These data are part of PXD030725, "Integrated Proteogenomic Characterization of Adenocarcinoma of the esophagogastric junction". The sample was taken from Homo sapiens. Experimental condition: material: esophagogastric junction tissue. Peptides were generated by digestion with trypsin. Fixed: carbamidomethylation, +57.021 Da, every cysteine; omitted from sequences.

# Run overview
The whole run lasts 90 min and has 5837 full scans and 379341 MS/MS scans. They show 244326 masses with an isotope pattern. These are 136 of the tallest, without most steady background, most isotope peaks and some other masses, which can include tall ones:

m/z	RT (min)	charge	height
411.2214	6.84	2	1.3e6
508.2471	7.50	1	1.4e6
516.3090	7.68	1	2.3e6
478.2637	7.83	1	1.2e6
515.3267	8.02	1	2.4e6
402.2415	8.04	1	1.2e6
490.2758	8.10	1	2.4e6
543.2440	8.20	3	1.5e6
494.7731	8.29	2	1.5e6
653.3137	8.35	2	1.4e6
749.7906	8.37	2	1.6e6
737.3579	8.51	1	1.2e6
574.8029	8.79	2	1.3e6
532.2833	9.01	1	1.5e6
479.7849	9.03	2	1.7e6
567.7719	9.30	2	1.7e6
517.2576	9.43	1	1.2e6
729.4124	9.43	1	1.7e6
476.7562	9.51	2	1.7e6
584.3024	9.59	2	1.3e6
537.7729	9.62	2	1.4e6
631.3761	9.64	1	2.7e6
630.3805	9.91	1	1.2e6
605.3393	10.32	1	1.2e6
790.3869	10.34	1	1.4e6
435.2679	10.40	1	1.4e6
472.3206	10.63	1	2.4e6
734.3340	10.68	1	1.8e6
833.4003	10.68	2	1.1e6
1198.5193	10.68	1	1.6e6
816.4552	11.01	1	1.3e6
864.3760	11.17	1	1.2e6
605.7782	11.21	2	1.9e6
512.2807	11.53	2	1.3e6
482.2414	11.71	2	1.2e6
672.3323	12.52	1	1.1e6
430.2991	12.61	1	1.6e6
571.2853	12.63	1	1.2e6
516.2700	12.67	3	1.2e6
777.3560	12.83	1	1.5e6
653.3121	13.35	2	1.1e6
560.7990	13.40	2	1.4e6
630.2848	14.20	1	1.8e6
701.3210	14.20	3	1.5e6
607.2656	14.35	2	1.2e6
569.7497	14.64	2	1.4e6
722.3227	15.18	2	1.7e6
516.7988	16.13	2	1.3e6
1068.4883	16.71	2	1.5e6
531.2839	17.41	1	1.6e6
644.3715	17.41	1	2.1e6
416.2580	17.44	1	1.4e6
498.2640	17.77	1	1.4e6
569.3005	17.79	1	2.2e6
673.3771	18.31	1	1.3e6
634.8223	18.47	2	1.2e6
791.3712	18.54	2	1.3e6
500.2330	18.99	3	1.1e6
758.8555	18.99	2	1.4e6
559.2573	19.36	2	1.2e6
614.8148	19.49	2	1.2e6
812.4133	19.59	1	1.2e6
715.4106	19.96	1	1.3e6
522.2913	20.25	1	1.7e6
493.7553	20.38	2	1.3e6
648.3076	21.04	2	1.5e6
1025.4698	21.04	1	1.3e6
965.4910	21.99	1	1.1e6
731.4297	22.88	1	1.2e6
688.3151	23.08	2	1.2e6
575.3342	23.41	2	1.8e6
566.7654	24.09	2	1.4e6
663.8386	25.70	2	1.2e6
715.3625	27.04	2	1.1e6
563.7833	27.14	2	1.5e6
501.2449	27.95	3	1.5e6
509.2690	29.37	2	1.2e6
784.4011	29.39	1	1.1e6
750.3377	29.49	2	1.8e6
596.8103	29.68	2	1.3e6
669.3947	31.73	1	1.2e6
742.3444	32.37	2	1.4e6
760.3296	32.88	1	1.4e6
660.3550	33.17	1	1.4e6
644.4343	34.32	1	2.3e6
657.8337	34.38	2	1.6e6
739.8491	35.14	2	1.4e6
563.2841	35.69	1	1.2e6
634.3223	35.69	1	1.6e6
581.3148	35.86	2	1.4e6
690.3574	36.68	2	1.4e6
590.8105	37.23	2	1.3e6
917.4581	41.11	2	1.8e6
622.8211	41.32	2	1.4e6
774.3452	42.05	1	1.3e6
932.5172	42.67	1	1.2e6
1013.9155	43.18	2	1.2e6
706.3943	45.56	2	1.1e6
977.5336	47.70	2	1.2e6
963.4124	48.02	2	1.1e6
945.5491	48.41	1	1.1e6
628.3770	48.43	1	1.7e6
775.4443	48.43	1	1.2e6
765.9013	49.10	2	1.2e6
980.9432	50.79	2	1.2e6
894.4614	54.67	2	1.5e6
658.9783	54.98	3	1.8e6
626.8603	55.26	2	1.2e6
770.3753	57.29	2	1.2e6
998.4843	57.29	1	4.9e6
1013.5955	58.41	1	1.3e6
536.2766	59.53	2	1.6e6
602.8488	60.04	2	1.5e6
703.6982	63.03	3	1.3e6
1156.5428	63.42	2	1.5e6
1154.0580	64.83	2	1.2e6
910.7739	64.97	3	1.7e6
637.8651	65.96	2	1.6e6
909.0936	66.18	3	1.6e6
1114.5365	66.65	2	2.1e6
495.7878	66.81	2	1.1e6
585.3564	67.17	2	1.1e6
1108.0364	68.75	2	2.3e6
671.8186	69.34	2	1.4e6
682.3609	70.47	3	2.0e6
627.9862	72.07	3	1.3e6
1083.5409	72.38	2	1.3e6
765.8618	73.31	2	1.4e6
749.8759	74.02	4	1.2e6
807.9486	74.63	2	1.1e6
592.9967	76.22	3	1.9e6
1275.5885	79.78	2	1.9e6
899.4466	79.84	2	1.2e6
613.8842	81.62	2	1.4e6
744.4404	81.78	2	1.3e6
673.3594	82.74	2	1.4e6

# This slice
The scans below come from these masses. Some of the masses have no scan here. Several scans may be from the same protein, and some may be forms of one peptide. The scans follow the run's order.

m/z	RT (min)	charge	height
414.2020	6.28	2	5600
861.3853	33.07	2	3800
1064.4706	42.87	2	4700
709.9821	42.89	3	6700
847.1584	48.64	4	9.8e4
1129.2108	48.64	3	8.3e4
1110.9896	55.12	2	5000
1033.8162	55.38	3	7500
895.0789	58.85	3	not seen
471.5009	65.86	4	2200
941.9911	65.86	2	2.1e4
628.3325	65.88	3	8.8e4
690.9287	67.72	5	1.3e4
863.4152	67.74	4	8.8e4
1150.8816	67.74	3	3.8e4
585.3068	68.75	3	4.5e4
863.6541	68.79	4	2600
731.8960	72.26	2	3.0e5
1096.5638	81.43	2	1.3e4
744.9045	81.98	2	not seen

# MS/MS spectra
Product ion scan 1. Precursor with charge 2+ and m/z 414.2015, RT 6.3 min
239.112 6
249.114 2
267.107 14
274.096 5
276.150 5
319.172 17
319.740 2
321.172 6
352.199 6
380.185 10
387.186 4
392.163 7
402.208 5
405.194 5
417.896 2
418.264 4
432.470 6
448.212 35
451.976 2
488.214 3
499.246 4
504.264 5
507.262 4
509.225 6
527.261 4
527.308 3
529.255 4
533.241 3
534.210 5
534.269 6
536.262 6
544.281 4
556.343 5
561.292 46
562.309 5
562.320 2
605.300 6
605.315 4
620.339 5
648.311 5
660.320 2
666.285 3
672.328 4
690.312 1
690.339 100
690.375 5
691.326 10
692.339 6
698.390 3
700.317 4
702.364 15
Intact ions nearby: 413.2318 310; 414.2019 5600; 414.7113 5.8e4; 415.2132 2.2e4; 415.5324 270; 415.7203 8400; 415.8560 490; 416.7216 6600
Match: HEIESGR
Probability: 99%
Explained peaks:
239.112 6 a2
249.114 2 ?
267.107 14 b2
274.096 5 ?
276.150 5 ?
319.172 17 y3
319.740 2 ?
321.172 6 ?
352.199 6 a3
380.185 10 b3
387.186 4 int(IESG)
392.163 7 ?
402.208 5 ?
405.194 5 prec-H2O++
417.896 2 ?
418.264 4 ?
432.470 6 ?
448.212 35 y4
451.976 2 ?
488.214 3 ?
499.246 4 ?
504.264 5 ?
507.262 4 ?
509.225 6 b4
527.261 4 ?
527.308 3 ?
529.255 4 ?
533.241 3 ?
534.210 5 ?
534.269 6 ?
536.262 6 ?
544.281 4 y5-NH3
556.343 5 ?
561.292 46 y5
562.309 5 ?
562.320 2 ?
605.300 6 ?
605.315 4 ?
620.339 5 ?
648.311 5 ?
660.320 2 ?
666.285 3 ?
672.328 4 y6-H2O
690.312 1 ?
690.339 100 y6
690.375 5 ?
691.326 10 ?
692.339 6 ?
698.390 3 ?
700.317 4 ?
702.364 15 ?

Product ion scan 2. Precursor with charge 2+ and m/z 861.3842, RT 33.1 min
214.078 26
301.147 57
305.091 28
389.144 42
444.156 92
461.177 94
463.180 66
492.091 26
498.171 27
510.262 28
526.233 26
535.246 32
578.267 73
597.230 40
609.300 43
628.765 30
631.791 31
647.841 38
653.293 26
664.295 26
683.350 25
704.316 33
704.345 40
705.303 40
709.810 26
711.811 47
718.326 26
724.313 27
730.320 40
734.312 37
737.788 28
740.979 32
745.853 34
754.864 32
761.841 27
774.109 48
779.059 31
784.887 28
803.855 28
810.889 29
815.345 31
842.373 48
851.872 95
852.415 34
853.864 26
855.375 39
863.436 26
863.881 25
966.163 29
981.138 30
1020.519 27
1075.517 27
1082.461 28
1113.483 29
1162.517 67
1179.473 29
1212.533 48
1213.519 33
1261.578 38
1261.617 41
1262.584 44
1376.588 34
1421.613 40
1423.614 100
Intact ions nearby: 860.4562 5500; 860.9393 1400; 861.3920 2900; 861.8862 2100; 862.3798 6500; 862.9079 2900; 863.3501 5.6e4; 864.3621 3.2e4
Match: AFQYVETHGEVCPAN
Probability: 60%
Also possible: something unlisted (prob. 40%)
Explained peaks:
214.078 26 ?
301.147 57 y3
305.091 28 ?
389.144 42 ?
444.156 92 y4-NH3
461.177 94 y4
463.180 66 ?
492.091 26 ?
498.171 27 ?
510.262 28 ?
526.233 26 ?
535.246 32 ?
578.267 73 ?
597.230 40 ?
609.300 43 b5
628.765 30 ?
631.791 31 ?
647.841 38 ?
653.293 26 ?
664.295 26 ?
683.350 25 ?
704.316 33 ?
704.345 40 ?
705.303 40 ?
709.810 26 ?
711.811 47 ?
718.326 26 ?
724.313 27 ?
730.320 40 ?
734.312 37 ?
737.788 28 ?
740.979 32 ?
745.853 34 ?
754.864 32 ?
761.841 27 ?
774.109 48 ?
779.059 31 ?
784.887 28 ?
803.855 28 ?
810.889 29 ?
815.345 31 ?
842.373 48 ?
851.872 95 ?
852.415 34 ?
853.864 26 ?
855.375 39 ?
863.436 26 ?
863.881 25 ?
966.163 29 ?
981.138 30 ?
1020.519 27 ?
1075.517 27 ?
1082.461 28 ?
1113.483 29 y10
1162.517 67 b10
1179.473 29 ?
1212.533 48 y11
1213.519 33 ?
1261.578 38 b11
1261.617 41 ?
1262.584 44 b11 iso1
1376.588 34 ?
1421.613 40 b12
1423.614 100 ?

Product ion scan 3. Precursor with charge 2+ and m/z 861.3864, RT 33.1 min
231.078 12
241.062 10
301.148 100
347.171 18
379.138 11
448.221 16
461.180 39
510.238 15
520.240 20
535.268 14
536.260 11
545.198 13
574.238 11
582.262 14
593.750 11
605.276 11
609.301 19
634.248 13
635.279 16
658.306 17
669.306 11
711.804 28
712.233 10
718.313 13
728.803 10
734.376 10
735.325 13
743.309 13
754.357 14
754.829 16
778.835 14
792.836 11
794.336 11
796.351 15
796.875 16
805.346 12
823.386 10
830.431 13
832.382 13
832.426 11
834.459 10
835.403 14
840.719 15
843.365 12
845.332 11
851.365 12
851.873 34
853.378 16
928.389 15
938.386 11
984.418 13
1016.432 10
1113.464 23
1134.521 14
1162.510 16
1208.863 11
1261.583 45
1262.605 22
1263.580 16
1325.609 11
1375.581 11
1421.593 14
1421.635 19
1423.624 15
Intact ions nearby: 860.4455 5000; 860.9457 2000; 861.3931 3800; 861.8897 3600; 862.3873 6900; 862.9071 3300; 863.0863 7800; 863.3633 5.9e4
Match: AFQYVETHGEVCPAN
Probability: 99%
Explained peaks:
231.078 12 ?
241.062 10 ?
301.148 100 y3
347.171 18 b3
379.138 11 ?
448.221 16 ?
461.180 39 y4
510.238 15 b4
520.240 20 int(QYVE)
535.268 14 ?
536.260 11 ?
545.198 13 ?
574.238 11 ?
582.262 14 ?
593.750 11 ?
605.276 11 ?
609.301 19 b5
634.248 13 ?
635.279 16 ?
658.306 17 ?
669.306 11 ?
711.804 28 ?
712.233 10 ?
718.313 13 ?
728.803 10 ?
734.376 10 ?
735.325 13 ?
743.309 13 ?
754.357 14 ?
754.829 16 ?
778.835 14 ?
792.836 11 ?
794.336 11 ?
796.351 15 ?
796.875 16 ?
805.346 12 ?
823.386 10 ?
830.431 13 ?
832.382 13 ?
832.426 11 ?
834.459 10 ?
835.403 14 ?
840.719 15 ?
843.365 12 ?
845.332 11 ?
851.365 12 ?
851.873 34 ?
853.378 16 ?
928.389 15 ?
938.386 11 ?
984.418 13 y9
1016.432 10 b9-NH3
1113.464 23 y10
1134.521 14 a10
1162.510 16 b10
1208.863 11 ?
1261.583 45 b11
1262.605 22 ?
1263.580 16 ?
1325.609 11 ?
1375.581 11 y12
1421.593 14 ?
1421.635 19 b12
1423.624 15 ?

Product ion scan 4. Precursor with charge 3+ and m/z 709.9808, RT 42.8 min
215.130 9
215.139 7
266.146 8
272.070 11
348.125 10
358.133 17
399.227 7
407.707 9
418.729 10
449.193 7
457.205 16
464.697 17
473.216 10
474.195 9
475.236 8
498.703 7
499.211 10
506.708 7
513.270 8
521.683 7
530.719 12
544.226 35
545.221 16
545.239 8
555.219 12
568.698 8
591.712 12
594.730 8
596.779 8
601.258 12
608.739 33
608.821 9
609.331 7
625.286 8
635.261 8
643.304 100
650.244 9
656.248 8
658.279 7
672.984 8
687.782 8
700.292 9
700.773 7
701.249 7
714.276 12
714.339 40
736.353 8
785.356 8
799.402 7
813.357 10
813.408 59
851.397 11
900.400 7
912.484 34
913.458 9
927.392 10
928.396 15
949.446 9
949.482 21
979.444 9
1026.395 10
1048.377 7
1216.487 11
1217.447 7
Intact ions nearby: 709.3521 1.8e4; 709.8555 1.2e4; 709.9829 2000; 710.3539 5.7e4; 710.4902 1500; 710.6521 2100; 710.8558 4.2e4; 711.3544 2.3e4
Match: ANEFHDVNCEVVAVSVDSH
Probability: 99%
Explained peaks:
215.130 9 ?
215.139 7 ?
266.146 8 ?
272.070 11 ?
348.125 10 ?
358.133 17 y3
399.227 7 int(EVVA)
407.707 9 ?
418.729 10 ?
449.193 7 ?
457.205 16 y4
464.697 17 ?
473.216 10 ?
474.195 9 ?
475.236 8 ?
498.703 7 ?
499.211 10 ?
506.708 7 ?
513.270 8 ?
521.683 7 ?
530.719 12 ?
544.226 35 y5
545.221 16 ?
545.239 8 ?
555.219 12 ?
568.698 8 ?
591.712 12 ?
594.730 8 ?
596.779 8 ?
601.258 12 ?
608.739 33 b10++
608.821 9 ?
609.331 7 ?
625.286 8 y6-H2O
635.261 8 ?
643.304 100 y6
650.244 9 ?
656.248 8 ?
658.279 7 b11++
672.984 8 ?
687.782 8 ?
700.292 9 ?
700.773 7 ?
701.249 7 ?
714.276 12 b6
714.339 40 y7
736.353 8 ?
785.356 8 a7
799.402 7 ?
813.357 10 b7
813.408 59 y8
851.397 11 ?
900.400 7 ?
912.484 34 y9
913.458 9 ?
927.392 10 b8
928.396 15 ?
949.446 9 ?
949.482 21 ?
979.444 9 ?
1026.395 10 ?
1048.377 7 ?
1216.487 11 b10
1217.447 7 ?

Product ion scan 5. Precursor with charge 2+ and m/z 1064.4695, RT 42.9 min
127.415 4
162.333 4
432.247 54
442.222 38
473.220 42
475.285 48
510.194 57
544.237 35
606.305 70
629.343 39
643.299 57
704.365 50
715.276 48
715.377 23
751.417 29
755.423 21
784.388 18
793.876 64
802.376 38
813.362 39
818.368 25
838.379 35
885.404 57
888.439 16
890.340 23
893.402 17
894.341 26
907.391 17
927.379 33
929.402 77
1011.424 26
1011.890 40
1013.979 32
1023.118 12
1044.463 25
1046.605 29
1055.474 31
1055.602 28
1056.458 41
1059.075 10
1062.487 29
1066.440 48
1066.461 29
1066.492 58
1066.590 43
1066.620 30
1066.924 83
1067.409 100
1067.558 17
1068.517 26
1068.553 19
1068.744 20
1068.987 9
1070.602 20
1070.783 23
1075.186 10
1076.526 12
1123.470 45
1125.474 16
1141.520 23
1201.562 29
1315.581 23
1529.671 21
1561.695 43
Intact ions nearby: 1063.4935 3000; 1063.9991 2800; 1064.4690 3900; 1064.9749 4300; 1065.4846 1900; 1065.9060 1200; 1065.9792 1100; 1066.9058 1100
Match: ANEFHDVNCEVVAVSVDSH
Probability: 35%
Also possible: something unlisted (prob. 65%)
Explained peaks:
127.415 4 ?
162.333 4 ?
432.247 54 ?
442.222 38 ?
473.220 42 ?
475.285 48 ?
510.194 57 ?
544.237 35 y5
606.305 70 ?
629.343 39 ?
643.299 57 y6
704.365 50 ?
715.276 48 ?
715.377 23 ?
751.417 29 ?
755.423 21 ?
784.388 18 ?
793.876 64 ?
802.376 38 ?
813.362 39 b7
818.368 25 ?
838.379 35 ?
885.404 57 ?
888.439 16 ?
890.340 23 ?
893.402 17 ?
894.341 26 ?
907.391 17 y16++
927.379 33 b8
929.402 77 ?
1011.424 26 ?
1011.890 40 ?
1013.979 32 ?
1023.118 12 ?
1044.463 25 ?
1046.605 29 ?
1055.474 31 prec-H2O++
1055.602 28 ?
1056.458 41 ?
1059.075 10 ?
1062.487 29 ?
1066.440 48 ?
1066.461 29 ?
1066.492 58 ?
1066.590 43 ?
1066.620 30 ?
1066.924 83 ?
1067.409 100 ?
1067.558 17 ?
1068.517 26 ?
1068.553 19 ?
1068.744 20 ?
1068.987 9 ?
1070.602 20 ?
1070.783 23 ?
1075.186 10 ?
1076.526 12 ?
1123.470 45 ?
1125.474 16 ?
1141.520 23 ?
1201.562 29 y11
1315.581 23 y12
1529.671 21 y14
1561.695 43 ?

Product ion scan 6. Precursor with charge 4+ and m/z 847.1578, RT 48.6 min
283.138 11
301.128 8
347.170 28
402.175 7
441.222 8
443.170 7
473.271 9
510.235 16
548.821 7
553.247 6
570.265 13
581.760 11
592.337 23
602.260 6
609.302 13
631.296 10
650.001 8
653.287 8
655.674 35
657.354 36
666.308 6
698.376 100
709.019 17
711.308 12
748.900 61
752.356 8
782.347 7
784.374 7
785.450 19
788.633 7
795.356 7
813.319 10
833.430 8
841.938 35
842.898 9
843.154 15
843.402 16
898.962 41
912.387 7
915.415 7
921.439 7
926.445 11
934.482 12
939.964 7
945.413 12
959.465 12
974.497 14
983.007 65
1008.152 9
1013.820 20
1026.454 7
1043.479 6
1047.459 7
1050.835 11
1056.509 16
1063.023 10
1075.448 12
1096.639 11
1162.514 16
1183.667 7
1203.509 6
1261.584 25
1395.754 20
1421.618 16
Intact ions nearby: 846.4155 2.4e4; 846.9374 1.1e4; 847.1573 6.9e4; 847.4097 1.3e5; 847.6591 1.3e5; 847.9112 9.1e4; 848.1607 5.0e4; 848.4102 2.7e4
Against scan 3, this peptide measures about 1663.84 Da heavier. The peaks in common include scan 3's b3, b4, b5, b10, b11 and b12.
Match: AFQYVETHGEVCPANWTPDSPTIKPSPAASK
Probability: 99%
Explained peaks:
283.138 11 int(PAN)
301.128 8 int(NW)
347.170 28 b3
402.175 7 int(NWT)
441.222 8 ?
443.170 7 int(CPAN)
473.271 9 y5
510.235 16 b4
548.821 7 y11++
553.247 6 ?
570.265 13 int(PANWT)
581.760 11 b10++
592.337 23 y12++
602.260 6 ?
609.302 13 b5
631.296 10 b11++
650.001 8 ?
653.287 8 ?
655.674 35 y19+++
657.354 36 y7
666.308 6 ?
698.376 100 y14++
709.019 17 y20+++
711.308 12 b12++
748.900 61 y15++
752.356 8 ?
782.347 7 ?
784.374 7 ?
785.450 19 y8
788.633 7 ?
795.356 7 b14++
813.319 10 ?
833.430 8 y16-NH3++
841.938 35 y16++
842.898 9 prec-NH3++++
843.154 15 prec-NH3++++ iso1
843.402 16 prec-NH3++++ iso2
898.962 41 y17++
912.387 7 ?
915.415 7 ?
921.439 7 ?
926.445 11 y26+++
934.482 12 y18++
939.964 7 ?
945.413 12 b16++
959.465 12 y27+++
974.497 14 y19-NH3++
983.007 65 y19++
1008.152 9 ?
1013.820 20 y28+++
1026.454 7 ?
1043.479 6 ?
1047.459 7 ?
1050.835 11 ?
1056.509 16 y29+++
1063.023 10 y20++
1075.448 12 ?
1096.639 11 y11
1162.514 16 b10
1183.667 7 y12
1203.509 6 ?
1261.584 25 b11
1395.754 20 y14
1421.618 16 b12

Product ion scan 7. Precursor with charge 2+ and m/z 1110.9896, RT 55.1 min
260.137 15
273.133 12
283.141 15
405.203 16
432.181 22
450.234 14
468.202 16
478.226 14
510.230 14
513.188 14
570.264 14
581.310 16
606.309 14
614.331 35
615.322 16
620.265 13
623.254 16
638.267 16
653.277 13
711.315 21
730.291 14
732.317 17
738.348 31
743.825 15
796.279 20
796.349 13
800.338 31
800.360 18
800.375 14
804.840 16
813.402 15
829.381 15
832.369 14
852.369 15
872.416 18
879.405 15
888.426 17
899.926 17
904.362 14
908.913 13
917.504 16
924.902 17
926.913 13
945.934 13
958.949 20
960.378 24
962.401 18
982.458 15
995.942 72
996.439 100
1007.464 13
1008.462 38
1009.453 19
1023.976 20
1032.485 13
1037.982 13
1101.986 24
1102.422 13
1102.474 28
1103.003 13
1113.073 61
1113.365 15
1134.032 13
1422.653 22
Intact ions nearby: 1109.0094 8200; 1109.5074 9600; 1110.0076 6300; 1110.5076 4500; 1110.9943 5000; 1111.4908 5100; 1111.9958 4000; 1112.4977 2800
Match: AFQYVETHGEVCPANWTPD
Probability: 25%
Also possible: GERHGSSSGSSSRYGQHGSGSR with an M+1 precursor (prob. 10%); something unlisted (prob. 65%)
Explained peaks for the leading candidate:
260.137 15 ?
273.133 12 ?
283.141 15 ?
405.203 16 ?
432.181 22 ?
450.234 14 ?
468.202 16 ?
478.226 14 ?
510.230 14 b4
513.188 14 ?
570.264 14 ?
581.310 16 ?
606.309 14 ?
614.331 35 ?
615.322 16 ?
620.265 13 ?
623.254 16 ?
638.267 16 ?
653.277 13 ?
711.315 21 b12++
730.291 14 ?
732.317 17 ?
738.348 31 b6
743.825 15 ?
796.279 20 ?
796.349 13 ?
800.338 31 ?
800.360 18 y7
800.375 14 ?
804.840 16 ?
813.402 15 ?
829.381 15 ?
832.369 14 ?
852.369 15 b15++
872.416 18 ?
879.405 15 ?
888.426 17 ?
899.926 17 ?
904.362 14 ?
908.913 13 ?
917.504 16 ?
924.902 17 ?
926.913 13 ?
945.934 13 ?
958.949 20 ?
960.378 24 y8
962.401 18 ?
982.458 15 ?
995.942 72 b17++
996.439 100 b17++ iso1
1007.464 13 ?
1008.462 38 ?
1009.453 19 ?
1023.976 20 ?
1032.485 13 ?
1037.982 13 ?
1101.986 24 prec-H2O++
1102.422 13 ?
1102.474 28 prec-NH3++
1103.003 13 ?
1113.073 61 ?
1113.365 15 ?
1134.032 13 ?
1422.653 22 ?

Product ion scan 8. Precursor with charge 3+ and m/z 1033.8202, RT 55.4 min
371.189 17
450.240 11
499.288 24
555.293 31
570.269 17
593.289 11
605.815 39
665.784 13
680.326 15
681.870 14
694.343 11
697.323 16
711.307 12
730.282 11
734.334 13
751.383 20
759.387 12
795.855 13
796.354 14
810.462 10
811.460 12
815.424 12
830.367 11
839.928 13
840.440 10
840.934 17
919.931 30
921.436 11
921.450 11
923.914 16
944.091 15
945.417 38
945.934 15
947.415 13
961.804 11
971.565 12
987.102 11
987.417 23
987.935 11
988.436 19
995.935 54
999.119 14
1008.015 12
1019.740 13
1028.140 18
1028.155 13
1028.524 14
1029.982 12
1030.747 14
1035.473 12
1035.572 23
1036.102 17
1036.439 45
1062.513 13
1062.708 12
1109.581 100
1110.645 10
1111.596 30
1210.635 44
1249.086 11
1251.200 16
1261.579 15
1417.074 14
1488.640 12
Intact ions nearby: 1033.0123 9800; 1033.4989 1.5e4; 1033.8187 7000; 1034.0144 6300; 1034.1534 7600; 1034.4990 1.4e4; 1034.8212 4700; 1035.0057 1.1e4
Against scan 6, this peptide measures about 286.16 Da lighter. The peaks in common include scan 6's b11, b12++ and b16++. Shifted by that mass, divided by the ion's charge: that scan's y7 to 371.189 (y4 here), y8 to 499.288 (y5 here), y11 to 810.462 (y8 here), y14 to 1109.581 (y11 here), y14++ to 555.293 (y11++ here).
Match: AFQYVETHGEVCPANWTPDSPTIKPSPA
Probability: 90%
Explained peaks:
371.189 17 y4
450.240 11 ?
499.288 24 y5
555.293 31 y11++
570.269 17 ?
593.289 11 ?
605.815 39 y12++
665.784 13 ?
680.326 15 ?
681.870 14 ?
694.343 11 ?
697.323 16 ?
711.307 12 b12++
730.282 11 ?
734.334 13 ?
751.383 20 ?
759.387 12 ?
795.855 13 ?
796.354 14 ?
810.462 10 y8
811.460 12 ?
815.424 12 ?
830.367 11 ?
839.928 13 y16++
840.440 10 ?
840.934 17 ?
919.931 30 y17++
921.436 11 ?
921.450 11 ?
923.914 16 ?
944.091 15 ?
945.417 38 b16++
945.934 15 ?
947.415 13 ?
961.804 11 ?
971.565 12 ?
987.102 11 ?
987.417 23 b17-NH3++
987.935 11 ?
988.436 19 ?
995.935 54 b17++
999.119 14 ?
1008.015 12 ?
1019.740 13 ?
1028.140 18 prec-NH3+++
1028.155 13 ?
1028.524 14 ?
1029.982 12 ?
1030.747 14 ?
1035.473 12 b18-H2O++
1035.572 23 ?
1036.102 17 ?
1036.439 45 ?
1062.513 13 y20++
1062.708 12 ?
1109.581 100 y11
1110.645 10 ?
1111.596 30 ?
1210.635 44 y12
1249.086 11 ?
1251.200 16 ?
1261.579 15 b11
1417.074 14 ?
1488.640 12 ?

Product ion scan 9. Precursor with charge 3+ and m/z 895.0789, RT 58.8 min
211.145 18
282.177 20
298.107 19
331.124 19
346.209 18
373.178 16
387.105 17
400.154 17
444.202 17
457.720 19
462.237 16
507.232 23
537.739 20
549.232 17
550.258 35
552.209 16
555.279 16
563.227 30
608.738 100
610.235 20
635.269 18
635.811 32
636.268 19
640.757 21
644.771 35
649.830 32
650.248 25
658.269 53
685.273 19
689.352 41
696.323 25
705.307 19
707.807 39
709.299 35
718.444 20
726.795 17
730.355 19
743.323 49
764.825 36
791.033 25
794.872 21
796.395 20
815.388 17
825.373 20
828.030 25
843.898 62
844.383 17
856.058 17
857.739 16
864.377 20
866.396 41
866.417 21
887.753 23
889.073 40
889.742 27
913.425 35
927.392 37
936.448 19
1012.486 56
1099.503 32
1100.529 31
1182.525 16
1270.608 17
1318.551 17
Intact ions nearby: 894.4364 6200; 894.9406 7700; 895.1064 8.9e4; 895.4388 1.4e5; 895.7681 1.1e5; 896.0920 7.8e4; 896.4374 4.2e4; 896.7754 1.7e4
Compared with scan 4, the neutral mass is about 555.29 Da heavier. The peaks in common include scan 4's b8, b10++ and b11++. Shifted by that mass: that scan's y3 to 913.425 (y8 here), y4 to 1012.486 (y9 here), y5 to 1099.503 (y10 here).
Match: ANEFHDVNCEVVAVSVDSHFSHLA
Probability: 80%
Also possible: something unlisted (prob. 20%)
Explained peaks:
211.145 18 ?
282.177 20 ?
298.107 19 b3-NH3
331.124 19 ?
346.209 18 ?
373.178 16 ?
387.105 17 ?
400.154 17 ?
444.202 17 ?
457.720 19 ?
462.237 16 ?
507.232 23 ?
537.739 20 ?
549.232 17 ?
550.258 35 y10++
552.209 16 ?
555.279 16 ?
563.227 30 ?
608.738 100 b10++
610.235 20 ?
635.269 18 ?
635.811 32 ?
636.268 19 ?
640.757 21 ?
644.771 35 ?
649.830 32 ?
650.248 25 ?
658.269 53 b11++
685.273 19 ?
689.352 41 ?
696.323 25 ?
705.307 19 ?
707.807 39 b12++
709.299 35 ?
718.444 20 ?
726.795 17 ?
730.355 19 ?
743.323 49 b13++
764.825 36 ?
791.033 25 ?
794.872 21 ?
796.395 20 ?
815.388 17 ?
825.373 20 ?
828.030 25 ?
843.898 62 ?
844.383 17 ?
856.058 17 ?
857.739 16 ?
864.377 20 ?
866.396 41 ?
866.417 21 ?
887.753 23 ?
889.073 40 prec-H2O+++
889.742 27 ?
913.425 35 y8
927.392 37 b8
936.448 19 ?
1012.486 56 y9
1099.503 32 y10
1100.529 31 ?
1182.525 16 ?
1270.608 17 ?
1318.551 17 ?

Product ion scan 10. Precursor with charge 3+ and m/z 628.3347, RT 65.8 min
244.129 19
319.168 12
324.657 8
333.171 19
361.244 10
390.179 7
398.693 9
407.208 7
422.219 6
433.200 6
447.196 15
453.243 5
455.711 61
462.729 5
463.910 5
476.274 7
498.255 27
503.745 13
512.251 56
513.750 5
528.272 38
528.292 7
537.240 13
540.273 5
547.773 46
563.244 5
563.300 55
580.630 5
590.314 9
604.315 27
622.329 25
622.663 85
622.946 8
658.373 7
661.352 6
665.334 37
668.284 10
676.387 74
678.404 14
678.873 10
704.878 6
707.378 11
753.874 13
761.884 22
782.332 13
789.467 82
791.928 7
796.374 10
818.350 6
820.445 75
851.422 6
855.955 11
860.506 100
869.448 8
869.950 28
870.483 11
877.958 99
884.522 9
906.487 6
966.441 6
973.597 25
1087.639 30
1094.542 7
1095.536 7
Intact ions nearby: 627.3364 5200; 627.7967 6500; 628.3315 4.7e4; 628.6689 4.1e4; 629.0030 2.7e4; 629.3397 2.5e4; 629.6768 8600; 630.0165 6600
Match: KN[Deamidated]GGLGHMNIALLSDLTK
Probability: 99%
Explained peaks:
244.129 19 b2
319.168 12 ?
324.657 8 b7-NH3++
333.171 19 b7++
361.244 10 y3
390.179 7 b8-NH3++
398.693 9 b8++
407.208 7 ?
422.219 6 ?
433.200 6 ?
447.196 15 b9-NH3++
453.243 5 b5-H2O
455.711 61 b9++
462.729 5 ?
463.910 5 ?
476.274 7 y4
498.255 27 ?
503.745 13 b10-NH3++
512.251 56 b10++
513.750 5 ?
528.272 38 b6
528.292 7 y15+++
537.240 13 ?
540.273 5 ?
547.773 46 b11++
563.244 5 ?
563.300 55 y5
580.630 5 ?
590.314 9 ?
604.315 27 b12++
622.329 25 prec-H2O+++
622.663 85 prec-NH3+++
622.946 8 ?
658.373 7 y6-H2O
661.352 6 ?
665.334 37 b7
668.284 10 ?
676.387 74 y6
678.404 14 ?
678.873 10 ?
704.878 6 ?
707.378 11 ?
753.874 13 ?
761.884 22 b15++
782.332 13 ?
789.467 82 y7
791.928 7 y15++
796.374 10 b8
818.350 6 ?
820.445 75 y16++
851.422 6 ?
855.955 11 ?
860.506 100 y8
869.448 8 y17-NH3++
869.950 28 ?
870.483 11 ?
877.958 99 y17++
884.522 9 ?
906.487 6 ?
966.441 6 ?
973.597 25 y9
1087.639 30 y10
1094.542 7 b11
1095.536 7 ?

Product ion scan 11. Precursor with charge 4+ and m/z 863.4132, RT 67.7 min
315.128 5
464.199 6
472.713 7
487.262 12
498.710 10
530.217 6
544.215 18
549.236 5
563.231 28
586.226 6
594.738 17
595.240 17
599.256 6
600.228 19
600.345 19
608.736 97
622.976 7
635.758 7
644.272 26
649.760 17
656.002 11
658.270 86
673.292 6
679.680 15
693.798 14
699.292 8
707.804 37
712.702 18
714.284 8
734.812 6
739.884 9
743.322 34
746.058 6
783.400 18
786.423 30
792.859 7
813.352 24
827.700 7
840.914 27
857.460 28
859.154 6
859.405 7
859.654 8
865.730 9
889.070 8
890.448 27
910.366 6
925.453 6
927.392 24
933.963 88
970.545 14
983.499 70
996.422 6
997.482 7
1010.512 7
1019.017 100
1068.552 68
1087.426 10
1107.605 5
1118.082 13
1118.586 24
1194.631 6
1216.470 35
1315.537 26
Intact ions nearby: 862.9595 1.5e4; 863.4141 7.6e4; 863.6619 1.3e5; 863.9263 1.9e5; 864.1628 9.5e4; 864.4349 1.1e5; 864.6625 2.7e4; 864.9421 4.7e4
Relative to scan 4, this peptide measures about 1322.70 Da heavier. The peaks in common include that scan's b6, b7, b8, b10, b10++ and b11++.
Match: ANEFHDVNCEVVAVSVDSHFSHLAWINTPR
Probability: 99%
Explained peaks:
315.128 5 b3
464.199 6 b8++
472.713 7 ?
487.262 12 y4
498.710 10 ?
530.217 6 ?
544.215 18 b9++
549.236 5 ?
563.231 28 ?
586.226 6 ?
594.738 17 ?
595.240 17 ?
599.256 6 b5
600.228 19 b10-NH3++
600.345 19 y5
608.736 97 b10++
622.976 7 y16+++
635.758 7 ?
644.272 26 ?
649.760 17 b11-NH3++
656.002 11 y17+++
658.270 86 b11++
673.292 6 ?
679.680 15 y18+++
693.798 14 ?
699.292 8 b12-NH3++
707.804 37 b12++
712.702 18 y19+++
714.284 8 b6
734.812 6 b13-NH3++
739.884 9 y12++
743.322 34 b13++
746.058 6 ?
783.400 18 y13++
786.423 30 y6
792.859 7 b14++
813.352 24 b7
827.700 7 b22+++
840.914 27 y14++
857.460 28 y7
859.154 6 prec-NH3++++
859.405 7 prec-NH3++++ iso1
859.654 8 prec-NH3++++ iso2
865.730 9 ?
889.070 8 b24+++
890.448 27 y15++
910.366 6 b8-NH3
925.453 6 y16-NH3++
927.392 24 b8
933.963 88 y16++
970.545 14 y8
983.499 70 y17++
996.422 6 ?
997.482 7 ?
1010.512 7 y18-NH3++
1019.017 100 y18++
1068.552 68 y19++
1087.426 10 b9
1107.605 5 y9
1118.082 13 y20++
1118.586 24 y20++ iso1
1194.631 6 y10
1216.470 35 b10
1315.537 26 b11

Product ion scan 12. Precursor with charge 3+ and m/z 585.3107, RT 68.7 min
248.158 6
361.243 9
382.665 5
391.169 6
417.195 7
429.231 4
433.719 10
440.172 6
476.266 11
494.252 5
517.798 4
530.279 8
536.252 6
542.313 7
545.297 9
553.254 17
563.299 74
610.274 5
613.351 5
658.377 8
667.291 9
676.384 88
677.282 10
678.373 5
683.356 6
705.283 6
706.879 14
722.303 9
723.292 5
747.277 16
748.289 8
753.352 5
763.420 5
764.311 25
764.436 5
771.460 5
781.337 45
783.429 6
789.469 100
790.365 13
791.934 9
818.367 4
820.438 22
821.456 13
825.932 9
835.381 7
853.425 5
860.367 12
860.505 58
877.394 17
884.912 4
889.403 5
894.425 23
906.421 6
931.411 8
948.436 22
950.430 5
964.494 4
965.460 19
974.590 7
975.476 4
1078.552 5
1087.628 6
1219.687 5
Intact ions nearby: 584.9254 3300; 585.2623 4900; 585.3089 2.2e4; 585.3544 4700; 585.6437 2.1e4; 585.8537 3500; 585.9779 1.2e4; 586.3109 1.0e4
Against scan 10, the neutral mass is about 129.07 Da lighter. Shared peaks include that scan's y4, y5, y6, y7, y8, y10, y15++ and y16++. Moved by the same mass, divided by the ion's charge: that scan's b7 to 536.252 (b6 here), b8 to 667.291 (b7 here), b9++ to 391.169 (b8++ here), b11 to 965.460 (b10 here).
Match: NGGLGHMNIALLSDLTK
Probability: 99%
Explained peaks:
248.158 6 y2
361.243 9 y3
382.665 5 b8-NH3++
391.169 6 b8++
417.195 7 int(SDLT)
429.231 4 int(LLSD)
433.719 10 ?
440.172 6 ?
476.266 11 y4
494.252 5 ?
517.798 4 ?
530.279 8 ?
536.252 6 b6
542.313 7 ?
545.297 9 y5-H2O
553.254 17 ?
563.299 74 y5
610.274 5 ?
613.351 5 ?
658.377 8 y6-H2O
667.291 9 b7
676.384 88 y6
677.282 10 ?
678.373 5 y12++
683.356 6 ?
705.283 6 ?
706.879 14 y13++
722.303 9 ?
723.292 5 ?
747.277 16 ?
748.289 8 ?
753.352 5 ?
763.420 5 y14++
764.311 25 b8-NH3
764.436 5 ?
771.460 5 y7-H2O
781.337 45 b8
783.429 6 y15-NH3++
789.469 100 y7
790.365 13 ?
791.934 9 y15++
818.367 4 ?
820.438 22 y16++
821.456 13 ?
825.932 9 ?
835.381 7 ?
853.425 5 ?
860.367 12 ?
860.505 58 y8
877.394 17 b9-NH3
884.912 4 ?
889.403 5 ?
894.425 23 b9
906.421 6 ?
931.411 8 ?
948.436 22 b10-NH3
950.430 5 ?
964.494 4 ?
965.460 19 b10
974.590 7 ?
975.476 4 ?
1078.552 5 b11
1087.628 6 y10
1219.687 5 ?

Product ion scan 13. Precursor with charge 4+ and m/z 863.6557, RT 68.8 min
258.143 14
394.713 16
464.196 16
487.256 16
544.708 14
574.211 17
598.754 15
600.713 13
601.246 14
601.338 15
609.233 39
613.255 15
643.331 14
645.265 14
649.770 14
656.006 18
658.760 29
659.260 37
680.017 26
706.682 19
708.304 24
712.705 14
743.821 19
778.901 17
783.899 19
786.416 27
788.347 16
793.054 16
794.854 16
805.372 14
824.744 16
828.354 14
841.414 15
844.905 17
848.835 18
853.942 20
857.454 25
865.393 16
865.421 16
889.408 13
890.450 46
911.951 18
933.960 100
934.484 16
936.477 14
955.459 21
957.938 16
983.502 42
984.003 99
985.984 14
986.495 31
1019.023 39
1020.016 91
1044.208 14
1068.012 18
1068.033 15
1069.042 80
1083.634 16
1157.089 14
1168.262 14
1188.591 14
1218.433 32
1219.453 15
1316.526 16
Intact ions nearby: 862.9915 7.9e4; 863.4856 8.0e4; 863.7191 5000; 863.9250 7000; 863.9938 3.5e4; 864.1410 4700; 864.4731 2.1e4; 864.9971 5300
Relative to scan 11, the neutral mass is about 0.97 Da heavier. The peaks in common include that scan's y6, y7, y15++, y16++, y17++, y17+++, y18++ and y19+++. Moved by the same mass, divided by the ion's charge: that scan's b9++ to 544.708, b10++ to 609.233, b11 to 1316.526, b11++ to 658.760, b12++ to 708.304.
Match: AN[Deamidated]EFHDVNCEVVAVSVDSHFSHLAWINTPR
Probability: 55%
Also possible: ANEFHDVN[Deamidated]CEVVAVSVDSHFSHLAWINTPR (prob. 30%); something unlisted (prob. 15%)
Explained peaks for the leading candidate:
258.143 14 int(AVS)
394.713 16 ?
464.196 16 ?
487.256 16 y4
544.708 14 b9++
574.211 17 ?
598.754 15 ?
600.713 13 b10-NH3++
601.246 14 ?
601.338 15 ?
609.233 39 b10++
613.255 15 ?
643.331 14 ?
645.265 14 ?
649.770 14 b11-H2O++
656.006 18 y17+++
658.760 29 b11++
659.260 37 b11++ iso1
680.017 26 ?
706.682 19 ?
708.304 24 b12++
712.705 14 y19+++
743.821 19 b13++
778.901 17 ?
783.899 19 ?
786.416 27 y6
788.347 16 ?
793.054 16 ?
794.854 16 ?
805.372 14 ?
824.744 16 ?
828.354 14 b15-NH3++
841.414 15 ?
844.905 17 ?
848.835 18 ?
853.942 20 ?
857.454 25 y7
865.393 16 ?
865.421 16 ?
889.408 13 b24+++
890.450 46 y15++
911.951 18 ?
933.960 100 y16++
934.484 16 ?
936.477 14 ?
955.459 21 ?
957.938 16 ?
983.502 42 y17++
984.003 99 y17++ iso1
985.984 14 ?
986.495 31 ?
1019.023 39 y18++
1020.016 91 ?
1044.208 14 ?
1068.012 18 ?
1068.033 15 ?
1069.042 80 ?
1083.634 16 ?
1157.089 14 ?
1168.262 14 ?
1188.591 14 ?
1218.433 32 ?
1219.453 15 ?
1316.526 16 b11

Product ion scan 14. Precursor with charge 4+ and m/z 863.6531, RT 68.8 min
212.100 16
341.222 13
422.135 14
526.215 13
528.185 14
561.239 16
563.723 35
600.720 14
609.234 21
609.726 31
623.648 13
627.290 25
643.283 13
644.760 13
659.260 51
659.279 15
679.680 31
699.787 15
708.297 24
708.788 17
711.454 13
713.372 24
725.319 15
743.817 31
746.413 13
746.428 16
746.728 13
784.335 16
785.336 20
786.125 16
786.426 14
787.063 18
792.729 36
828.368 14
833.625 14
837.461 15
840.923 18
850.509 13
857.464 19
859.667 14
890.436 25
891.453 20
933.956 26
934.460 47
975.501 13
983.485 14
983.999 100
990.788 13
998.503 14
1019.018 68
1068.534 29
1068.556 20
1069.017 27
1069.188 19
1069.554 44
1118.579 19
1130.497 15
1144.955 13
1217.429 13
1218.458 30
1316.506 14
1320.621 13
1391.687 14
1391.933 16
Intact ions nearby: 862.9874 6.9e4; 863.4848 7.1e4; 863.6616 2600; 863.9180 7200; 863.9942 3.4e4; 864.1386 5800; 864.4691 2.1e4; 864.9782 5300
Relative to scan 11, this peptide measures about 0.96 Da heavier. Recurring here: that scan's y7, y14++, y15++, y16++, y17++, y18++, y18+++ and y19++. Moved by the same mass, divided by the ion's charge: that scan's b10 to 1217.429, b11 to 1316.506, b12++ to 708.297, b13++ to 743.817.
Match: AN[Deamidated]EFHDVNCEVVAVSVDSHFSHLAWINTPR
Probability: 55%
Also possible: ANEFHDVN[Deamidated]CEVVAVSVDSHFSHLAWINTPR (prob. 30%); something unlisted (prob. 15%)
Explained peaks for the leading candidate:
212.100 16 ?
341.222 13 ?
422.135 14 ?
526.215 13 ?
528.185 14 ?
561.239 16 ?
563.723 35 ?
600.720 14 b10-NH3++
609.234 21 b10++
609.726 31 ?
623.648 13 ?
627.290 25 ?
643.283 13 ?
644.760 13 ?
659.260 51 ?
659.279 15 ?
679.680 31 y18+++
699.787 15 b12-NH3++
708.297 24 b12++
708.788 17 ?
711.454 13 ?
713.372 24 ?
725.319 15 ?
743.817 31 b13++
746.413 13 ?
746.428 16 ?
746.728 13 ?
784.335 16 b14-H2O++
785.336 20 ?
786.125 16 ?
786.426 14 y6
787.063 18 ?
792.729 36 ?
828.368 14 b15-NH3++
833.625 14 ?
837.461 15 ?
840.923 18 y14++
850.509 13 ?
857.464 19 y7
859.667 14 ?
890.436 25 y15++
891.453 20 ?
933.956 26 y16++
934.460 47 y16++ iso1
975.501 13 ?
983.485 14 y17++
983.999 100 ?
990.788 13 ?
998.503 14 ?
1019.018 68 y18++
1068.534 29 ?
1068.556 20 y19++
1069.017 27 ?
1069.188 19 ?
1069.554 44 ?
1118.579 19 ?
1130.497 15 ?
1144.955 13 ?
1217.429 13 b10
1218.458 30 ?
1316.506 14 b11
1320.621 13 ?
1391.687 14 ?
1391.933 16 ?

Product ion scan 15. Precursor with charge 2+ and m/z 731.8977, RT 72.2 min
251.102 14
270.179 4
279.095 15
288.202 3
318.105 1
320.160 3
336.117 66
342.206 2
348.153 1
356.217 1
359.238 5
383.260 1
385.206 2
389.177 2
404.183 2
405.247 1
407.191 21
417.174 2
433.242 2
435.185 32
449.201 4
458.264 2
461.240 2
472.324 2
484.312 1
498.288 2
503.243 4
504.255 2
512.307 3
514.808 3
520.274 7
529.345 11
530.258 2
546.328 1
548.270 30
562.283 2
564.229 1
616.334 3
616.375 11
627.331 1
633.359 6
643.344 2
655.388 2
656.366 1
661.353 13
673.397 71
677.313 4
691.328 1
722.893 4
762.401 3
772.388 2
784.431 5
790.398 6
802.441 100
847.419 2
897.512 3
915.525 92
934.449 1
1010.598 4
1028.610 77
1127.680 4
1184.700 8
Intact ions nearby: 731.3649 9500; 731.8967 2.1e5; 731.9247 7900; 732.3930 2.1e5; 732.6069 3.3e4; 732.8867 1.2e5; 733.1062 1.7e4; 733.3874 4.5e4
Match: DYGVLLEGSGLALR
Probability: 99%
Explained peaks:
251.102 14 a2
270.179 4 int(GVL)
279.095 15 b2
288.202 3 y2
318.105 1 b3-H2O
320.160 3 int(YGV)
336.117 66 b3
342.206 2 ?
348.153 1 ?
356.217 1 int(LLE)
359.238 5 y3
383.260 1 ?
385.206 2 ?
389.177 2 ?
404.183 2 ?
405.247 1 ?
407.191 21 a4
417.174 2 b4-H2O
433.242 2 int(YGVL)
435.185 32 b4
449.201 4 ?
458.264 2 y9++
461.240 2 ?
472.324 2 y4
484.312 1 ?
498.288 2 ?
503.243 4 ?
504.255 2 ?
512.307 3 ?
514.808 3 y10++
520.274 7 a5
529.345 11 y5
530.258 2 b5-H2O
546.328 1 ?
548.270 30 b5
562.283 2 ?
564.229 1 ?
616.334 3 ?
616.375 11 y6
627.331 1 ?
633.359 6 a6
643.344 2 b6-H2O
655.388 2 y7-H2O
656.366 1 y7-NH3
661.353 13 b6
673.397 71 y7
677.313 4 ?
691.328 1 ?
722.893 4 prec-H2O++
762.401 3 a7
772.388 2 b7-H2O
784.431 5 y8-H2O
790.398 6 b7
802.441 100 y8
847.419 2 b8
897.512 3 y9-H2O
915.525 92 y9
934.449 1 b9
1010.598 4 y10-H2O
1028.610 77 y10
1127.680 4 y11
1184.700 8 y12

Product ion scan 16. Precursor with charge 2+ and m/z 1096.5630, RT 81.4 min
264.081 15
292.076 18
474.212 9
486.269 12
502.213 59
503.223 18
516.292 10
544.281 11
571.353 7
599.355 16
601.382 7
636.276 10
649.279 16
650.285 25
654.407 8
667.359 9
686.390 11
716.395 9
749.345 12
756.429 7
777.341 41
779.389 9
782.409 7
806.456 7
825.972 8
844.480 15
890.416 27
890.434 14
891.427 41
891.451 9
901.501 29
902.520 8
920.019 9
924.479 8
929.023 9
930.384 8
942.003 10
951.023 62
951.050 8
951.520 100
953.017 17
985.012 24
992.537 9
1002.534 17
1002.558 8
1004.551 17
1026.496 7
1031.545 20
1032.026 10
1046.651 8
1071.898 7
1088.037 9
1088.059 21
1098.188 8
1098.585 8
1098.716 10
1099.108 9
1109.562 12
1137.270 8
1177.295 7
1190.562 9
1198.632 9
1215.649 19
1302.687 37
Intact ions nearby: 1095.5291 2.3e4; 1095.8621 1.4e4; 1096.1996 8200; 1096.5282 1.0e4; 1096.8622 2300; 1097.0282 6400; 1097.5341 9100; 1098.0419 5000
Match: MCPIFQISNVTGENLDLLK
Probability: 99%
Explained peaks:
264.081 15 a2
292.076 18 b2
474.212 9 ?
486.269 12 int(PIFQ)
502.213 59 b4
503.223 18 ?
516.292 10 ?
544.281 11 ?
571.353 7 ?
599.355 16 int(PIFQI)
601.382 7 y5
636.276 10 ?
649.279 16 b5
650.285 25 ?
654.407 8 ?
667.359 9 ?
686.390 11 int(PIFQIS)
716.395 9 ?
749.345 12 a6
756.429 7 ?
777.341 41 b6
779.389 9 ?
782.409 7 ?
806.456 7 ?
825.972 8 ?
844.480 15 y7
890.416 27 ?
890.434 14 b7
891.427 41 ?
891.451 9 ?
901.501 29 y8
902.520 8 ?
920.019 9 ?
924.479 8 ?
929.023 9 ?
930.384 8 ?
942.003 10 y17-H2O++
951.023 62 y17++
951.050 8 ?
951.520 100 y17++ iso1
953.017 17 ?
985.012 24 ?
992.537 9 ?
1002.534 17 ?
1002.558 8 y9
1004.551 17 ?
1026.496 7 ?
1031.545 20 ?
1032.026 10 ?
1046.651 8 ?
1071.898 7 ?
1088.037 9 prec-NH3++
1088.059 21 ?
1098.188 8 ?
1098.585 8 ?
1098.716 10 ?
1099.108 9 ?
1109.562 12 ?
1137.270 8 ?
1177.295 7 ?
1190.562 9 b10
1198.632 9 y11-NH3
1215.649 19 y11
1302.687 37 y12

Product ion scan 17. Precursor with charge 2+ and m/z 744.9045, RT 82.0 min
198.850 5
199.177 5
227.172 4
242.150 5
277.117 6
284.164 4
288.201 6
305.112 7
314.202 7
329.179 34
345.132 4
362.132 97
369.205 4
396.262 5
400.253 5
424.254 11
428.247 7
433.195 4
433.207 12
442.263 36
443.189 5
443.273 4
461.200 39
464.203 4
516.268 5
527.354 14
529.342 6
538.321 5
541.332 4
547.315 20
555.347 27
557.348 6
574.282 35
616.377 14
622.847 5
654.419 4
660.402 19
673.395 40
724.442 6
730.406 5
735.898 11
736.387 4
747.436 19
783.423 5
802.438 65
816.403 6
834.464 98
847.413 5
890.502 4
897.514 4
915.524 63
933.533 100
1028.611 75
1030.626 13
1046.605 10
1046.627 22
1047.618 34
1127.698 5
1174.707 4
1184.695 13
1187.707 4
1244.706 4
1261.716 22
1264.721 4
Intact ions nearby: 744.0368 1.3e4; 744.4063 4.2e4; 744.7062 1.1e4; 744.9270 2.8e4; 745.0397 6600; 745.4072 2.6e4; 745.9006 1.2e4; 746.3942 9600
Compared with scan 15, this peptide measures about 26.01 Da heavier. The peaks in common include that scan's y2, y5, y6, y7, y8, y9, y10 and y12. Moved by the same mass: scan 15's b2 to 305.112, b3 to 362.132, b4 to 461.200, b5 to 574.282, b7 to 816.403.
Match: [Delta:H(2)C(2)]-DYGVLLEGSGLALR
Probability: 85%
Also possible: something unlisted (prob. 15%)
Explained peaks:
198.850 5 ?
199.177 5 ?
227.172 4 ?
242.150 5 int(GLA)
277.117 6 a2
284.164 4 ?
288.201 6 y2
305.112 7 b2
314.202 7 ?
329.179 34 int(SGLA)
345.132 4 ?
362.132 97 b3
369.205 4 ?
396.262 5 ?
400.253 5 ?
424.254 11 ?
428.247 7 ?
433.195 4 ?
433.207 12 a4
442.263 36 ?
443.189 5 b4-H2O
443.273 4 ?
461.200 39 b4
464.203 4 ?
516.268 5 ?
527.354 14 ?
529.342 6 y5
538.321 5 ?
541.332 4 ?
547.315 20 ?
555.347 27 ?
557.348 6 ?
574.282 35 b5
616.377 14 y6
622.847 5 ?
654.419 4 ?
660.402 19 ?
673.395 40 y7
724.442 6 ?
730.406 5 ?
735.898 11 prec-H2O++
736.387 4 prec-NH3++
747.436 19 ?
783.423 5 ?
802.438 65 y8
816.403 6 b7
834.464 98 ?
847.413 5 ?
890.502 4 ?
897.514 4 y9-H2O
915.524 63 y9
933.533 100 ?
1028.611 75 y10
1030.626 13 ?
1046.605 10 ?
1046.627 22 ?
1047.618 34 ?
1127.698 5 ?
1174.707 4 ?
1184.695 13 y12
1187.707 4 ?
1244.706 4 ?
1261.716 22 ?
1264.721 4 ?

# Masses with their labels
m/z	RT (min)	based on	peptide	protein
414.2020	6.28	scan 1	HEIESGR	GTPBP1
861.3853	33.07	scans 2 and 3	AFQYVETHGEVCPAN	PRDX3
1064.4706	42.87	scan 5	ANEFHDVNCEVVAVSVDSH (only a guess)	PRDX3, if the peptide is right
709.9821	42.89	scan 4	ANEFHDVNCEVVAVSVDSH	PRDX3
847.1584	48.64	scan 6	AFQYVETHGEVCPANWTPDSPTIKPSPAASK	PRDX3
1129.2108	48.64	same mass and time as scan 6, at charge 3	AFQYVETHGEVCPANWTPDSPTIKPSPAASK	PRDX3
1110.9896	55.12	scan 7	AFQYVETHGEVCPANWTPD (only a guess)	PRDX3, if the peptide is right
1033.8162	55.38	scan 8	AFQYVETHGEVCPANWTPDSPTIKPSPA	PRDX3
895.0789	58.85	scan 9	ANEFHDVNCEVVAVSVDSHFSHLA (uncertain)	PRDX3, if the peptide is right
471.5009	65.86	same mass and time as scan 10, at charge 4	KN[Deamidated]GGLGHMNIALLSDLTK	PRDX3
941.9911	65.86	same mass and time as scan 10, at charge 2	KN[Deamidated]GGLGHMNIALLSDLTK	PRDX3
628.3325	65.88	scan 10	KN[Deamidated]GGLGHMNIALLSDLTK	PRDX3
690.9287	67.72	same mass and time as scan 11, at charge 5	ANEFHDVNCEVVAVSVDSHFSHLAWINTPR	PRDX3
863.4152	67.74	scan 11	ANEFHDVNCEVVAVSVDSHFSHLAWINTPR	PRDX3
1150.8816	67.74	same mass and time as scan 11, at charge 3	ANEFHDVNCEVVAVSVDSHFSHLAWINTPR	PRDX3
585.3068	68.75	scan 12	NGGLGHMNIALLSDLTK	PRDX3
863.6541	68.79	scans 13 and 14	AN[Deamidated]EFHDVNCEVVAVSVDSHFSHLAWINTPR (site uncertain)	PRDX3
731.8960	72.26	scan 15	DYGVLLEGSGLALR	PRDX3
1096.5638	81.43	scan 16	MCPIFQISNVTGENLDLLK	GTPBP1
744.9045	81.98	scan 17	[Delta:H(2)C(2)]-DYGVLLEGSGLALR	PRDX3

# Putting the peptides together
- Scans 1 and 16: 2 peptides of GTP-binding protein 1 (GTPBP1, O00178). These scans cover residues 201-207 and 359-377 of its 669 residues.
- Scans 3, 4, 6, 8, 10, 11, 12, 13, 14, 15 and 17: 8 peptides of Thioredoxin-dependent peroxide reductase, mitochondrial (PRDX3, P30048). These scans cover residues 119-166, 171-184 and 218-248 of its 256 residues. Scans 2, 5, 7 and 9 may belong here too.